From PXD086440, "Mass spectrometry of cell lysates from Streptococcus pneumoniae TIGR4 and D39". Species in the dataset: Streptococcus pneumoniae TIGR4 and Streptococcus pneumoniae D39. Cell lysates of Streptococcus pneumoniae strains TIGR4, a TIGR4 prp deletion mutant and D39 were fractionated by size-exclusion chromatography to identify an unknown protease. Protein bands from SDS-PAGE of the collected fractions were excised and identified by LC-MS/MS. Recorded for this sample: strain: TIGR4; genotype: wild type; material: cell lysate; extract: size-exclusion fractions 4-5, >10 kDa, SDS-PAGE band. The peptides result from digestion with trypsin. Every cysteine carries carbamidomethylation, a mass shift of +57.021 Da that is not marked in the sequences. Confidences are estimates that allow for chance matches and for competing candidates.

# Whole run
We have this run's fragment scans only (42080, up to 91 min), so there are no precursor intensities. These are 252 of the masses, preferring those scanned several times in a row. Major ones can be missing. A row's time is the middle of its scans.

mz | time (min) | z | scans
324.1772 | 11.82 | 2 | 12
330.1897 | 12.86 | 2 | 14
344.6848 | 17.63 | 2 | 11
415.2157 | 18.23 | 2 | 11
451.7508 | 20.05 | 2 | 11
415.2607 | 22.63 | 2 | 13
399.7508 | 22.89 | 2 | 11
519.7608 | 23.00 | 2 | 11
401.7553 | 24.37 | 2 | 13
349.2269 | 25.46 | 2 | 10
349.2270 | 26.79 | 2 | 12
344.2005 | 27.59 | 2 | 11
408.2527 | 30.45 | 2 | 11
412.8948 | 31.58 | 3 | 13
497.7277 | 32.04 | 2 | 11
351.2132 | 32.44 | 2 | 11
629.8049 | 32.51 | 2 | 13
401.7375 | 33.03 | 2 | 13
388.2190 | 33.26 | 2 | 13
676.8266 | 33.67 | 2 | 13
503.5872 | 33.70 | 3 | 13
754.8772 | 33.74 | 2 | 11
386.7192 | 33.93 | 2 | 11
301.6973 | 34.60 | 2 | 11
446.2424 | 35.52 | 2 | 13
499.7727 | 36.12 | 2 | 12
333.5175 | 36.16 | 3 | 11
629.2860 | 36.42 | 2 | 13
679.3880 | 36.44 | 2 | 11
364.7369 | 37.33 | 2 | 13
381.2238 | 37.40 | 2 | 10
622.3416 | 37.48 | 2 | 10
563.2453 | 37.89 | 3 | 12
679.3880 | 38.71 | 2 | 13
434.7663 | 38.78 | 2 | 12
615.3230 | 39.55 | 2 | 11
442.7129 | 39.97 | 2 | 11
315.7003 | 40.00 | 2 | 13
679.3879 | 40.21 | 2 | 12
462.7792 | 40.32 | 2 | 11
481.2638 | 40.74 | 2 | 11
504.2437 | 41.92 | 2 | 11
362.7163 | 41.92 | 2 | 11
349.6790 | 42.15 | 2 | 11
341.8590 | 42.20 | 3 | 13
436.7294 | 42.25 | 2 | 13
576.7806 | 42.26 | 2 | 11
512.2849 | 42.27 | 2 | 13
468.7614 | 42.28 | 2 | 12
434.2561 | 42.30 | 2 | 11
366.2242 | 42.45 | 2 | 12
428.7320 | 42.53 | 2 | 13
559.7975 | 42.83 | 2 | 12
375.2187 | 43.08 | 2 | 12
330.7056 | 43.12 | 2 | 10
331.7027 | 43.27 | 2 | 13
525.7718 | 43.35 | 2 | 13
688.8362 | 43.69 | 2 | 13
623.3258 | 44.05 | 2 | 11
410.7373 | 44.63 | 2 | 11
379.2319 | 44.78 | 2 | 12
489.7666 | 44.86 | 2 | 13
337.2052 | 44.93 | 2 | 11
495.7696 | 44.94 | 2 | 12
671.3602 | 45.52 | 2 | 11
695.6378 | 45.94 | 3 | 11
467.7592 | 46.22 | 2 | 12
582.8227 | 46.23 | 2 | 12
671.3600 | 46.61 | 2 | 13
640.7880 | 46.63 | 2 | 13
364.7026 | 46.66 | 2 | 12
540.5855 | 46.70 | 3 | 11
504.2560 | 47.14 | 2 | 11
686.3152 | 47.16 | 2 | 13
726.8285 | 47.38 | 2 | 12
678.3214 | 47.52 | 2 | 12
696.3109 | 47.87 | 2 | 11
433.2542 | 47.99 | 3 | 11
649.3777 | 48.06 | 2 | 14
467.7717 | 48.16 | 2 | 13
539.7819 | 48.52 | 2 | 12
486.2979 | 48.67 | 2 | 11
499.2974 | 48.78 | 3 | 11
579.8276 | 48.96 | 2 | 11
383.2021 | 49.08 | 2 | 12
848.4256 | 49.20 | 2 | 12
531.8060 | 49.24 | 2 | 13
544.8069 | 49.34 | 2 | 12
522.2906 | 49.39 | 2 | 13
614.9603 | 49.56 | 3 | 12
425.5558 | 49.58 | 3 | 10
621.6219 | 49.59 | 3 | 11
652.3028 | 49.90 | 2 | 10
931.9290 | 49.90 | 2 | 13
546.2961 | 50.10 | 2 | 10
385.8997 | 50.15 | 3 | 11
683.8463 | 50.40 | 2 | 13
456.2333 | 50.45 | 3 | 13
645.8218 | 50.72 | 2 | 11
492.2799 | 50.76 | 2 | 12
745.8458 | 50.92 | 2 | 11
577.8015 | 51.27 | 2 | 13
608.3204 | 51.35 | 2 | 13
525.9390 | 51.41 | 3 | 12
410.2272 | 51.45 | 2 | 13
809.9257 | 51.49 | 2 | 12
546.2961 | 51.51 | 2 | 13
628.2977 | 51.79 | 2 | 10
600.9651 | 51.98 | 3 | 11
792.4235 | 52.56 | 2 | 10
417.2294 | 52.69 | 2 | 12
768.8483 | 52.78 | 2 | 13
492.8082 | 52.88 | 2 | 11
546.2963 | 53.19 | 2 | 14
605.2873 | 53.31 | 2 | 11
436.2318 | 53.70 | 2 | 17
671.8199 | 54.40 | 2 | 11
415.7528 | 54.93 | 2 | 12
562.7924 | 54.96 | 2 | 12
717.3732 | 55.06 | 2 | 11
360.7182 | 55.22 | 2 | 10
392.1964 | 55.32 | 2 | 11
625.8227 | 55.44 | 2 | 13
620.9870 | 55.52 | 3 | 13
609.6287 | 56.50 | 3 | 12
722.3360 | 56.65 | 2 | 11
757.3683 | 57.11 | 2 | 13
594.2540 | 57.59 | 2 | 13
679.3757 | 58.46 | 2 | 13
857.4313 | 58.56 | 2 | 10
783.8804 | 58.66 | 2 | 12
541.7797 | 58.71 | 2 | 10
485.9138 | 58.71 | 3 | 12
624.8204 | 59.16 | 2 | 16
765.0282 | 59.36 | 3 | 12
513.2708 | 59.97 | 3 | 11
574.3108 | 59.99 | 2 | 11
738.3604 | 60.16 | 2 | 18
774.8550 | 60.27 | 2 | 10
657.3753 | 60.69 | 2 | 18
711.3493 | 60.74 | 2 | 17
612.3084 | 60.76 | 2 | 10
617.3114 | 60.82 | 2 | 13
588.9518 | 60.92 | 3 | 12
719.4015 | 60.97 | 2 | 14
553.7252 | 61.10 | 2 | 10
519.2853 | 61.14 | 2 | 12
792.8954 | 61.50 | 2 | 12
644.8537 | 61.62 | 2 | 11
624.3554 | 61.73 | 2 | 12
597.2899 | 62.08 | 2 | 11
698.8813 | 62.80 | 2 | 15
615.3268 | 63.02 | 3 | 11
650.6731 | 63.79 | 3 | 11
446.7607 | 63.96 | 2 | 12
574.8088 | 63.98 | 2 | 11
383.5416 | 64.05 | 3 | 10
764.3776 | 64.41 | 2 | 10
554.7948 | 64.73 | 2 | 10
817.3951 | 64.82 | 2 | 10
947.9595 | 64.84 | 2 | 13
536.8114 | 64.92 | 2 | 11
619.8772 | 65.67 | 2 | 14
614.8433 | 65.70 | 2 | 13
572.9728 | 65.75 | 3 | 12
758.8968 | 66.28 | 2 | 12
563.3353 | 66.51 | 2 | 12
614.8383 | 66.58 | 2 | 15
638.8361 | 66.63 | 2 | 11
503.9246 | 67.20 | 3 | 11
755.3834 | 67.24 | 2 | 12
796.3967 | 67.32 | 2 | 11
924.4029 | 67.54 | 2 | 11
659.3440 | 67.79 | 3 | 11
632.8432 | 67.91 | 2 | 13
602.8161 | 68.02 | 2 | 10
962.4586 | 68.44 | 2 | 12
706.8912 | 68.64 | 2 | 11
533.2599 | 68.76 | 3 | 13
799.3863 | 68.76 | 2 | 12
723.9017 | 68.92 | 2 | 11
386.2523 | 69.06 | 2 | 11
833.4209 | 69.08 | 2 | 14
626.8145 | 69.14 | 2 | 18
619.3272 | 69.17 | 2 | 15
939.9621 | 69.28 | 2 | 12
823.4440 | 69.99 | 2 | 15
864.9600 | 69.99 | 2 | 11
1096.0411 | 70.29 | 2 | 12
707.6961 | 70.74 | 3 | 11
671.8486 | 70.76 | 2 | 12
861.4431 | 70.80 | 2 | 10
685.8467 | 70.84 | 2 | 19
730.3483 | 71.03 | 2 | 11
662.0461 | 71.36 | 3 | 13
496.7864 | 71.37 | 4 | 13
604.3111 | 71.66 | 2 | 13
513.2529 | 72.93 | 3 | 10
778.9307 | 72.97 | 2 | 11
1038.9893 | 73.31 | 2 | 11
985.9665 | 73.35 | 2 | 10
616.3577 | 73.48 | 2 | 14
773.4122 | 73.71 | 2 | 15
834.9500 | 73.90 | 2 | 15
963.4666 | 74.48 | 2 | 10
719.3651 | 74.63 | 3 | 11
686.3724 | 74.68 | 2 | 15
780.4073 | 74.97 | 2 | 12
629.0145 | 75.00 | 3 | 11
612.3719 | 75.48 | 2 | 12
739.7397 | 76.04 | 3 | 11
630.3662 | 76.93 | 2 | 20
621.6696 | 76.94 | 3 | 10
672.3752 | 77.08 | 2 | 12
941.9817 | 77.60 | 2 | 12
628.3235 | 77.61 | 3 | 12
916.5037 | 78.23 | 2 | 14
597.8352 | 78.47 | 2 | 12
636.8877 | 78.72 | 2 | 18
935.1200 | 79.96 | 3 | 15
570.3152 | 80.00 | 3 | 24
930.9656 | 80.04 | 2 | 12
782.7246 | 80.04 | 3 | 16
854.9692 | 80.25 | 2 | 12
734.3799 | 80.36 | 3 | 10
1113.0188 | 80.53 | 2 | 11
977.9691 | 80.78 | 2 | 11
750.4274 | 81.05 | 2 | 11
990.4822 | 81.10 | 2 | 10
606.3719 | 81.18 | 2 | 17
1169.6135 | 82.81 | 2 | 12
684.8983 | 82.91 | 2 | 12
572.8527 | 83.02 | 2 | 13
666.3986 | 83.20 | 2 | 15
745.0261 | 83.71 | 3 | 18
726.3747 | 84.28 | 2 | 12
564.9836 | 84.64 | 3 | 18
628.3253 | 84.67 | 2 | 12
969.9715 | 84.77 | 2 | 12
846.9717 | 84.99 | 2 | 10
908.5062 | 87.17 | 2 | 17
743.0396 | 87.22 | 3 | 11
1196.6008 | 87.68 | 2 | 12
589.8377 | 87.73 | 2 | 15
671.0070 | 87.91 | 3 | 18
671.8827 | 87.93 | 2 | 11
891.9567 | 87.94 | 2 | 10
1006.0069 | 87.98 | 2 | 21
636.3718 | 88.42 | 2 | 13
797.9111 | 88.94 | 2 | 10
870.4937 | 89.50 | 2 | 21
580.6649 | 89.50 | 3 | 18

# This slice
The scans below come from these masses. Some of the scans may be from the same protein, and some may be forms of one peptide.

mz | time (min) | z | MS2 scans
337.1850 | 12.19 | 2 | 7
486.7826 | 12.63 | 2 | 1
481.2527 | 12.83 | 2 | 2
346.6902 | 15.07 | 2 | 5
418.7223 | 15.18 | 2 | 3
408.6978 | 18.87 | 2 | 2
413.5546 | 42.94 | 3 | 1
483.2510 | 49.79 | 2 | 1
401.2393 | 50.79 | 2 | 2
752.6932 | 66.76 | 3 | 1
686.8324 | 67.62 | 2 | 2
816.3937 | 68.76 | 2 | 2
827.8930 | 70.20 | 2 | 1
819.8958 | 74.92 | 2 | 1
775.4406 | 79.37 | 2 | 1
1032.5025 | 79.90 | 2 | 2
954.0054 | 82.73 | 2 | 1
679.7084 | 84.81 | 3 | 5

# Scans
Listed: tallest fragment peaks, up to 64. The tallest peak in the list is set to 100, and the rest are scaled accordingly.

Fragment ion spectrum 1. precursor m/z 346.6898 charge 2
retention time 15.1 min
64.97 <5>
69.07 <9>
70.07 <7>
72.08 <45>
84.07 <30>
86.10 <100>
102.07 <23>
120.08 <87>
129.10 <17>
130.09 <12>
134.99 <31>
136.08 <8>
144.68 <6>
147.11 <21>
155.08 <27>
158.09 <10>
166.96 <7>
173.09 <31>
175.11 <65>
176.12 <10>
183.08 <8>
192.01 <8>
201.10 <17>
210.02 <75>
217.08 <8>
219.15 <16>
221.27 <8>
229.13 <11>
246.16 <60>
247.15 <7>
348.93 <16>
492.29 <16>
Identified fragments: no ion series assigned
Candidate sequences: no peptide assigned

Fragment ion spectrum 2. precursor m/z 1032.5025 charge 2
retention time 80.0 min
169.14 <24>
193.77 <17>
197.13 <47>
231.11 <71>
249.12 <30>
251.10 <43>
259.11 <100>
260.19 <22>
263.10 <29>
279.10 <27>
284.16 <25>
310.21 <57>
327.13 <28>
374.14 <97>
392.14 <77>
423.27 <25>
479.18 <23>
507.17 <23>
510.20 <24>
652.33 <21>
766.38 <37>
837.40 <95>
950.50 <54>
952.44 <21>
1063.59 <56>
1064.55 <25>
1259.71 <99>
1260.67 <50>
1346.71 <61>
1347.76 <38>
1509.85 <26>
Identified fragments: 249.12 (a2); 251.10 (int. YS); 259.11 (b2-H2O); 260.19 (y2); 263.10 (int. FD); 279.10 (int. DY); 284.16 (int. SPV); 310.21 (int. PVI); 327.13 (int. YY); 374.14 (b3-H2O); 392.14 (b3); 652.33 (y5); 766.38 (y6); 837.40 (y7); 950.50 (y8); 1063.59 (y9); 1259.71 (y11); 1346.71 (y12)
Candidate sequences:
  EFDYYSPVIIANNDYLK	99%
From: ABC transporter, substrate-binding protein, putative (SPD_2025, A0A0H2ZPB2)

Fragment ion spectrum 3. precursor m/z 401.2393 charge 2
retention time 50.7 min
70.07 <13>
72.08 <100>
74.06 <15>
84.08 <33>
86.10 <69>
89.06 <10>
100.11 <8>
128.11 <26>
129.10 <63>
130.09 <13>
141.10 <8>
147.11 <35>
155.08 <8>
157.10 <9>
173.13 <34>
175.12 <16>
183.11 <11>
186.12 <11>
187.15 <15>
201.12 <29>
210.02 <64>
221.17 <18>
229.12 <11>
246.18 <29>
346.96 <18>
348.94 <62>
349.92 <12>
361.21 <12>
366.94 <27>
Identified fragments: 72.08 (imm. V); 84.08 (imm. K-NH3); 86.10 (imm. L/I); 129.10 (y1-H2O); 130.09 (y1-NH3); 147.11 (y1); 201.12 (a2); 229.12 (b2); 246.18 (y2); 361.21 (y3)
Candidate sequences:
  IDIVDVK	55%
  something else	45%
From: Uncharacterized protein (GM545_14515, A0A7X2XMH2), if the peptide is right

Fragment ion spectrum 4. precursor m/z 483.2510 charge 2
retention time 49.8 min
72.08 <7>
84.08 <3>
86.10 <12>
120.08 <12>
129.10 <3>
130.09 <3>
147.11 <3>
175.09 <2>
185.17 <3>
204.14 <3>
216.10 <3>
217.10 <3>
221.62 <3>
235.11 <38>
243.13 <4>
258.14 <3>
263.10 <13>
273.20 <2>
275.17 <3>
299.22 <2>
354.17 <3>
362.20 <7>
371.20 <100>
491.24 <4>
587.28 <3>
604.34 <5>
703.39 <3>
Identified fragments: 72.08 (imm. V); 84.08 (imm. K-NH3); 86.10 (imm. L/I); 120.08 (imm. F); 129.10 (y1-H2O); 130.09 (y1-NH3); 147.11 (y1); 235.11 (a2); 243.13 (int. IE); 258.14 (y2-NH3); 263.10 (b2); 275.17 (y2); 362.20 (y3); 491.24 (y4); 604.34 (y5); 703.39 (y6)
Candidate sequences:
  DFVIESQK	99%
From: ABC transporter, substrate-binding protein, putative (SPD_2025, A0A0H2ZPB2)

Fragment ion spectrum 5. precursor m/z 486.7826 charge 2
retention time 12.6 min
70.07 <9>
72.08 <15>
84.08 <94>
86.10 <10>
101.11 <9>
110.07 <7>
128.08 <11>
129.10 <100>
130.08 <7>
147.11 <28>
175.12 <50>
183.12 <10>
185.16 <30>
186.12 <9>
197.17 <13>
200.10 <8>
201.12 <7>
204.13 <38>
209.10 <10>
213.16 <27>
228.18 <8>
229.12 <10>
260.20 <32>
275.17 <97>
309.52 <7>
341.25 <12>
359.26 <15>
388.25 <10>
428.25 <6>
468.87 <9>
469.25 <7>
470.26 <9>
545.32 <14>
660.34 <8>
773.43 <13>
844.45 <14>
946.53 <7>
Identified fragments: 84.08 (imm. K-NH3); 86.10 (imm. L/I); 101.11 (a1); 175.12 (y1); 183.12 (b2-NH3); 428.25 (b4); 545.32 (y4); 660.34 (y5); 773.43 (y6); 844.45 (y7)
Candidate sequences:
  KALDQNKR	99%
From: DNA-entry nuclease (endA, P0A3S3)

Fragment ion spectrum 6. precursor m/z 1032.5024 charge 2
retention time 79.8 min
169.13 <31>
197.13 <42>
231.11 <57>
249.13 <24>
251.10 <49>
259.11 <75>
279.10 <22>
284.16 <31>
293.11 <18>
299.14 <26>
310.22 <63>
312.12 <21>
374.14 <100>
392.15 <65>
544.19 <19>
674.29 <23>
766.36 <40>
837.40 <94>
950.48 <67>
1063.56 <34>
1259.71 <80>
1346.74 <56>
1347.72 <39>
Same precursor as scan 2 and at about the same time. The peaks in common include scan 2's b3, y6, y7, y8 and y11.
Identified fragments: 169.13 (int. PV-CO); 197.13 (int. PV); 251.10 (int. YS); 259.11 (b2-H2O); 284.16 (int. SPV); 374.14 (b3-H2O); 392.15 (b3); 766.36 (y6); 837.40 (y7); 950.48 (y8); 1259.71 (y11); 1346.74 (y12)
Candidate sequences:
  EFDYYSPVIIANNDYLK	90%
From: ABC transporter, substrate-binding protein, putative (SPD_2025, A0A0H2ZPB2)

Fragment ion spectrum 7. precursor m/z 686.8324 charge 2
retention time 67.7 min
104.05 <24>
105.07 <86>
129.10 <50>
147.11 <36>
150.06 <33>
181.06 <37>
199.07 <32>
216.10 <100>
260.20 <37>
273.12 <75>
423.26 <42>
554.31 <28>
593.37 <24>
Identified fragments: 104.05 (imm. M); 129.10 (y1-H2O); 147.11 (y1); 199.07 (b2-NH3); 216.10 (b2); 260.20 (y2); 273.12 (b3); 423.26 (y3); 554.31 (y4)
Candidate sequences:
  SQGVDANFMYLK	99%
From: ABC transporter, substrate-binding protein, putative (SPD_2025, A0A0H2ZPB2)

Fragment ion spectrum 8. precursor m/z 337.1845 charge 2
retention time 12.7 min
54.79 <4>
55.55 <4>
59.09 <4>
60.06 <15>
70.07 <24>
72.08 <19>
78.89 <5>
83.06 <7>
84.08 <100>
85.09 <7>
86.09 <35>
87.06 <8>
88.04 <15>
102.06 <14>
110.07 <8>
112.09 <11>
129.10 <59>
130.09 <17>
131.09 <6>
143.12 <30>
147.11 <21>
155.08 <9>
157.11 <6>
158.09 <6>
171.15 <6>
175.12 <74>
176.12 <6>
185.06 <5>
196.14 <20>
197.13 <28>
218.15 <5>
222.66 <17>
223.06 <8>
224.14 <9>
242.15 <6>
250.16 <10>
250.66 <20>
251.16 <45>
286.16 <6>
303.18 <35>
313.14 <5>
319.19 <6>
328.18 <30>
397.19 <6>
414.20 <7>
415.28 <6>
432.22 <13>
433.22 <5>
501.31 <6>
Identified fragments: no ion series assigned
Candidate sequences: unidentified

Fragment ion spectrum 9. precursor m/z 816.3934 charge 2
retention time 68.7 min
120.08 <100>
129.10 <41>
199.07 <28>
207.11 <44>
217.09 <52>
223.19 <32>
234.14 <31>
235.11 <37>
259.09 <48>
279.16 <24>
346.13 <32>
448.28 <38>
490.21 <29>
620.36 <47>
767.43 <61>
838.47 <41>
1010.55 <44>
Identified fragments: 120.08 (imm. F); 129.10 (y1-H2O); 207.11 (a2); 234.14 (y2); 235.11 (b2); 259.09 (int. EE); 448.28 (y4); 620.36 (y6); 767.43 (y7); 838.47 (y8); 1010.55 (y10)
Candidate sequences:
  FSEEETAAFATTLSK	99%
From: Aspartyl/glutamyl-tRNA(Asn/Gln) amidotransferase subunit C (gatC, Q04M40)

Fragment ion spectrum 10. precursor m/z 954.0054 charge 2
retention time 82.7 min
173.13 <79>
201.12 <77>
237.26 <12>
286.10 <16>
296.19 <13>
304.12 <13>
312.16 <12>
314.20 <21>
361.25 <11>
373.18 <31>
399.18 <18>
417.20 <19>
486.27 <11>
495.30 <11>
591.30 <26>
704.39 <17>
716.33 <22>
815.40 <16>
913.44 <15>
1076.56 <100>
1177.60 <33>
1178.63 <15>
Identified fragments: 173.13 (a2); 201.12 (b2); 286.10 (int. STD-H2O); 296.19 (b3-H2O); 304.12 (int. STD); 314.20 (b3); 361.25 (y3); 417.20 (int. ISTD); 591.30 (y5); 704.39 (y6); 716.33 (int. PFQIDD); 815.40 (y7-NH3); 1076.56 (y9); 1177.60 (y10)
Candidate sequences:
  SIISTDLTPFQIDDTLK	90%
From: Probable nicotinate-nucleotide pyrophosphorylase [carboxylating] (nadC, A0A0H2ZQE9)

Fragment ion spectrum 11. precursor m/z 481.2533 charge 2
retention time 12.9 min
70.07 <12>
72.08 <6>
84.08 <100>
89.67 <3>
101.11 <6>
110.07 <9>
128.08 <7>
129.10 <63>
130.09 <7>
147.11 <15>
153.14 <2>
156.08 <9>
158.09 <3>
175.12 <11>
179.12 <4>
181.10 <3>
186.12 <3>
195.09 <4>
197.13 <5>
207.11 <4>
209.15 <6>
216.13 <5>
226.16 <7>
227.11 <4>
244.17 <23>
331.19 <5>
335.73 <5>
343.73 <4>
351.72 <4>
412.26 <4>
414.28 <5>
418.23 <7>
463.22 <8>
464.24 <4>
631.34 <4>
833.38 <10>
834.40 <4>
Identified fragments: 70.07 (imm. P); 72.08 (imm. V); 84.08 (imm. K-NH3); 101.11 (a1); 129.10 (y1-H2O); 130.09 (y1-NH3); 147.11 (y1); 216.13 (b2); 226.16 (y2-H2O); 244.17 (y2); 331.19 (y3); 418.23 (y4); 631.34 (y6)
Candidate sequences:
  KSDNVSSPK	99%
From: ABC transporter, substrate-binding protein, putative (SPD_2025, A0A0H2ZPB2)

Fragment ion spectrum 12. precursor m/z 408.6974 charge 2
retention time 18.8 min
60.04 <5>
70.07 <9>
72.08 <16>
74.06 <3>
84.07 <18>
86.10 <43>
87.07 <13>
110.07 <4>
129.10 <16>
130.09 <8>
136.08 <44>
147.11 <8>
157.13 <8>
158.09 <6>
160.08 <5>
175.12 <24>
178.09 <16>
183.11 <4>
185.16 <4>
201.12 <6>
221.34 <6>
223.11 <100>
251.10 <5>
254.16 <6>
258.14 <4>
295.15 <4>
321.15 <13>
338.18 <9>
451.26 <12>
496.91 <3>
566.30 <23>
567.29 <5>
Identified fragments: 60.04 (a1); 129.10 (y1-H2O); 130.09 (y1-NH3); 136.08 (imm. Y); 147.11 (y1); 223.11 (a2); 251.10 (b2); 566.30 (y5)
Candidate sequences:
  SYFGQSK	70%
  something else	30%
From: Group I intron endonuclease (ERS019486_00078, A0AA86XQC5), if the peptide is right

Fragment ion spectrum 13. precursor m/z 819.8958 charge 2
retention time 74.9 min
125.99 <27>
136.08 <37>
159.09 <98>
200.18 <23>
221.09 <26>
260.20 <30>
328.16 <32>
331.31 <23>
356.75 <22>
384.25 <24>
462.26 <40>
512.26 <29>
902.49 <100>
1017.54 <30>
Identified fragments: 136.08 (imm. Y); 159.09 (imm. W); 221.09 (b2); 260.20 (y2); 902.49 (y8); 1017.54 (y9)
Candidate sequences:
  YGTWNDPTELAMLK	90%
From: ABC transporter, substrate-binding protein, putative (SPD_2025, A0A0H2ZPB2)

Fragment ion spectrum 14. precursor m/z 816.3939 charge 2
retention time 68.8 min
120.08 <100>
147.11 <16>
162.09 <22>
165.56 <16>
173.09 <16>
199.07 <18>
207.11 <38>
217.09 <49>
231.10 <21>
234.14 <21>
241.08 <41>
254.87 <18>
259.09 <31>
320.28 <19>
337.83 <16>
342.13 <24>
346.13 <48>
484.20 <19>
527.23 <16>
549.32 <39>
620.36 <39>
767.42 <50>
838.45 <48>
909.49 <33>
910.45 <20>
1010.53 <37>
Same precursor as scan 9 and at about the same time. The peaks in common include that scan's y2, y6, y7, y8 and y10.
Identified fragments: 120.08 (imm. F); 147.11 (y1); 207.11 (a2); 217.09 (b2-H2O); 234.14 (y2); 346.13 (b3-H2O); 549.32 (y5); 620.36 (y6); 767.42 (y7); 838.45 (y8); 909.49 (y9); 1010.53 (y10)
Candidate sequences:
  FSEEETAAFATTLSK	99%
From: Aspartyl/glutamyl-tRNA(Asn/Gln) amidotransferase subunit C (gatC, Q04M40)

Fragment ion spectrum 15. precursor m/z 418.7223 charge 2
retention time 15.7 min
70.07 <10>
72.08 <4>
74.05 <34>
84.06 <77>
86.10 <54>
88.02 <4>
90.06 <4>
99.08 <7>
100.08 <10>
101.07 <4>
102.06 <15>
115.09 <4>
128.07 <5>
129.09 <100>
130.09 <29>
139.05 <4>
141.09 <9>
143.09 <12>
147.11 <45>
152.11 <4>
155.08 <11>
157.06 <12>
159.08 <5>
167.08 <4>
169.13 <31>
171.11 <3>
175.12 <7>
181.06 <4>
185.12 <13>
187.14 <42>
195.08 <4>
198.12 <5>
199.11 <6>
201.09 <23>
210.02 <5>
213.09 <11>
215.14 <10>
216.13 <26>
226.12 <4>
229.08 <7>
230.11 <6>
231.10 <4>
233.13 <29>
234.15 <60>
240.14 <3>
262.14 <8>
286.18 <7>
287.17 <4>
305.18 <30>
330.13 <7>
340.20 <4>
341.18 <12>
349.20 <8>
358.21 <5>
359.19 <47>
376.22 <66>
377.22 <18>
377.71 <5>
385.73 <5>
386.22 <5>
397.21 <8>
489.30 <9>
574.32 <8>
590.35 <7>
Identified fragments: no ion series assigned
Candidate sequences: not identified

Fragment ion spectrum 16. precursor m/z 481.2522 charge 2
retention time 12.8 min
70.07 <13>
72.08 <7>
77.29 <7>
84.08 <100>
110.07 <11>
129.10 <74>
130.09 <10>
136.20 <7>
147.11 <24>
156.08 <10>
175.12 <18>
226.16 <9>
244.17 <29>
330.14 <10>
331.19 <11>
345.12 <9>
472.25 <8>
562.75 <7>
The same precursor as scan 11 and at about the same time. The peaks in common include that scan's y1, y2 and y3.
Identified fragments: 70.07 (imm. P); 72.08 (imm. V); 84.08 (imm. K-NH3); 129.10 (y1-H2O); 130.09 (y1-NH3); 147.11 (y1); 226.16 (y2-H2O); 244.17 (y2); 331.19 (y3); 472.25 (prec-H2O^2+)
Candidate sequences:
  KSDNVSSPK	90%
From: ABC transporter, substrate-binding protein, putative (SPD_2025, A0A0H2ZPB2)

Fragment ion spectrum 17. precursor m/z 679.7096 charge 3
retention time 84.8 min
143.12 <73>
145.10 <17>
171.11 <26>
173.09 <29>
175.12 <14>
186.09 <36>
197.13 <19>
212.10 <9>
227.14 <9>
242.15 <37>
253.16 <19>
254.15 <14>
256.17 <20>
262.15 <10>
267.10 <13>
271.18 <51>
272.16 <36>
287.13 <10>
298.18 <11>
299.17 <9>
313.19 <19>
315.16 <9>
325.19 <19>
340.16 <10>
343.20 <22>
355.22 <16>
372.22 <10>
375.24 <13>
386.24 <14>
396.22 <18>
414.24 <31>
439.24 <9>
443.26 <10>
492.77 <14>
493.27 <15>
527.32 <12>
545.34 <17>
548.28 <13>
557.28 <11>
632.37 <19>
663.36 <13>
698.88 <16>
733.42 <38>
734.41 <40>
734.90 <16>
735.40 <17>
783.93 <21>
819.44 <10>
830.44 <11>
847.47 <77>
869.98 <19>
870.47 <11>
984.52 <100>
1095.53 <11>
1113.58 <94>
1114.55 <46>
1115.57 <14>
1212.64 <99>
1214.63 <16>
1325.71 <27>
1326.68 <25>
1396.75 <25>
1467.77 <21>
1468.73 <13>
Identified fragments: 143.12 (int. GI-CO); 145.10 (int. TA-CO); 171.11 (int. GI); 173.09 (int. TA); 175.12 (y1); 186.09 (b3); 242.15 (int. AGI); 254.15 (int. GIT-H2O); 256.17 (int. AAI); 262.15 (y2); 271.18 (a4); 272.16 (int. GIT); 299.17 (b4); 313.19 (int. AVAA); 343.20 (int. AGIT); 375.24 (y3); 492.77 (y9^2+); 493.27 (y9^2+ 13C); 527.32 (y5-H2O); 545.34 (y5); 548.28 (y10-H2O^2+); 557.28 (y10^2+); 632.37 (y6); 663.36 (y12^2+); 698.88 (y13^2+); 733.42 (y7); 734.41 (y14^2+); 783.93 (y15^2+); 819.44 (y16^2+); 830.44 (y8-NH3); 847.47 (y8); 869.98 (y17^2+); 984.52 (y9); 1095.53 (y10-H2O); 1113.58 (y10); 1212.64 (y11); 1325.71 (y12); 1396.75 (y13); 1467.77 (y14)
Candidate sequences:
  GAGITAVAAIVEHNTSGIISR	99%
From: ABC transporter, substrate-binding protein, putative (SPD_2025, A0A0H2ZPB2)

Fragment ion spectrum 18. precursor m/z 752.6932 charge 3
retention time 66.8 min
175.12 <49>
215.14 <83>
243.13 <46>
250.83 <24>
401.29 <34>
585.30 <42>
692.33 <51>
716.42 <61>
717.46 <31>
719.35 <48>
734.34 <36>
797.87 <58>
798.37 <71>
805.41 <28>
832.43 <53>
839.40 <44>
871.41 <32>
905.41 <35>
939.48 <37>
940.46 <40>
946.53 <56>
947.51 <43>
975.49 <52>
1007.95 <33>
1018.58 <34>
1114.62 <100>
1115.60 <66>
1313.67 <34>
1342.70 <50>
Identified fragments: no ion series assigned
Candidate sequences: none found

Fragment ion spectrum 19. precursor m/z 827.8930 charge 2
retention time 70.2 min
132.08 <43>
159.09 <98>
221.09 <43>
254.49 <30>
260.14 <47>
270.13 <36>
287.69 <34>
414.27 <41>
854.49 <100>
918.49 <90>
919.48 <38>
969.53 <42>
Identified fragments: 159.09 (imm. W); 221.09 (b2); 414.27 (y4-CH4SO); 918.49 (y8); 969.53 (y9-CH4SO)
Candidate sequences:
  YGTWNDPTELAM[+15.9949]LK	60%
  something else	40%
From: ABC transporter, substrate-binding protein, putative (SPD_2025, A0A0H2ZPB2), if the peptide is right

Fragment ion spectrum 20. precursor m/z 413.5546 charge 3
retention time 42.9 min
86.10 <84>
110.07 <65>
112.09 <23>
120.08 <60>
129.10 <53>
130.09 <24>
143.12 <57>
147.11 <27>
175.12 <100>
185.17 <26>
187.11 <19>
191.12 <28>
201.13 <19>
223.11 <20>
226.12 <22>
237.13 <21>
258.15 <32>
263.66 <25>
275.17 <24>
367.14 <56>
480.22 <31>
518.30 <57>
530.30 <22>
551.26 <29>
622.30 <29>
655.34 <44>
Identified fragments: 86.10 (imm. L/I); 110.07 (imm. H); 129.10 (y1-H2O); 130.09 (y1-NH3); 147.11 (y1); 258.15 (y2-NH3); 275.17 (y2); 367.14 (b3); 480.22 (b4); 518.30 (y5); 551.26 (b5); 622.30 (b6)
Candidate sequences:
  DNHIAAVGSVQK	99%
From: Probable nicotinate-nucleotide pyrophosphorylase [carboxylating] (nadC, A0A0H2ZQE9)

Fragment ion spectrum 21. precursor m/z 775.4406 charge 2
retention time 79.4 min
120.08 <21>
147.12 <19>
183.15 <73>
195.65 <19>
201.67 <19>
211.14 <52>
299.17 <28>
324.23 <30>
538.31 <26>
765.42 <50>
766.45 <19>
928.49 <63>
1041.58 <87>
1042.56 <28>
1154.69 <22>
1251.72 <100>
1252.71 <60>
Identified fragments: 183.15 (int. PI-CO); 211.14 (int. PI); 299.17 (b3); 765.42 (y6); 766.45 (prec-H2O^2+); 928.49 (y7); 1041.58 (y8); 1251.72 (y10)
Candidate sequences:
  IGQPILYINSLYR	90%
From: DNA-directed RNA polymerase subunit delta (SPD_0431, A0A0H2ZRK5)

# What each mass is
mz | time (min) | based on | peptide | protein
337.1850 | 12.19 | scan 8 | not assigned | -
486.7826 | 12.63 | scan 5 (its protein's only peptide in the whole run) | KALDQNKR | endA (rests on one peptide)
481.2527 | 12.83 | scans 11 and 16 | KSDNVSSPK | ABC transporter, substrate-binding protein, putative (A0A0H2ZPB2)
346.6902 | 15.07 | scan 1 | not assigned | -
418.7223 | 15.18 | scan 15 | not assigned | -
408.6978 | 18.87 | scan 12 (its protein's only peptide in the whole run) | SYFGQSK (uncertain) | Group I intron endonuclease (A0AA86XQC5), if the peptide is right (rests on one peptide)
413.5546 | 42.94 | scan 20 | DNHIAAVGSVQK | nadC
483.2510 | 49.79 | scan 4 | DFVIESQK | ABC transporter, substrate-binding protein, putative (A0A0H2ZPB2)
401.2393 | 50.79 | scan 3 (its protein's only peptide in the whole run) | IDIVDVK (uncertain) | Uncharacterized protein (A0A7X2XMH2), if the peptide is right (rests on one peptide)
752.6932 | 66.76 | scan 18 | not assigned | -
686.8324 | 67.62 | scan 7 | SQGVDANFMYLK | ABC transporter, substrate-binding protein, putative (A0A0H2ZPB2)
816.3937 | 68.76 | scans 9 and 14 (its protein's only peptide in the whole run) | FSEEETAAFATTLSK | gatC (rests on one peptide)
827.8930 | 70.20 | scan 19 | YGTWNDPTELAM[+15.9949]LK (uncertain) | ABC transporter, substrate-binding protein, putative (A0A0H2ZPB2), if the peptide is right
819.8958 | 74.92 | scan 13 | YGTWNDPTELAMLK | ABC transporter, substrate-binding protein, putative (A0A0H2ZPB2)
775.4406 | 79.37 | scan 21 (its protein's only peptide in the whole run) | IGQPILYINSLYR | DNA-directed RNA polymerase subunit delta (A0A0H2ZRK5) (rests on one peptide)
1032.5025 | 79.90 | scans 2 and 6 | EFDYYSPVIIANNDYLK | ABC transporter, substrate-binding protein, putative (A0A0H2ZPB2)
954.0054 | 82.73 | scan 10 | SIISTDLTPFQIDDTLK | nadC
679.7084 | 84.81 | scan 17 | GAGITAVAAIVEHNTSGIISR | ABC transporter, substrate-binding protein, putative (A0A0H2ZPB2)

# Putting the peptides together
- Scans 2, 4, 6, 7, 11, 13, 16 and 17: 6 peptides of ABC transporter, substrate-binding protein, putative (SPD_2025, A0A0H2ZPB2). These scans cover residues 107-136, 143-156, 204-215, 220-236 and 279-286 of its 335 residues. Scan 19 may belong here too.
- Scans 10 and 20: 2 peptides of Probable nicotinate-nucleotide pyrophosphorylase [carboxylating] (nadC, A0A0H2ZQE9). These scans cover residues 2-18 and 174-185 of its 290 residues.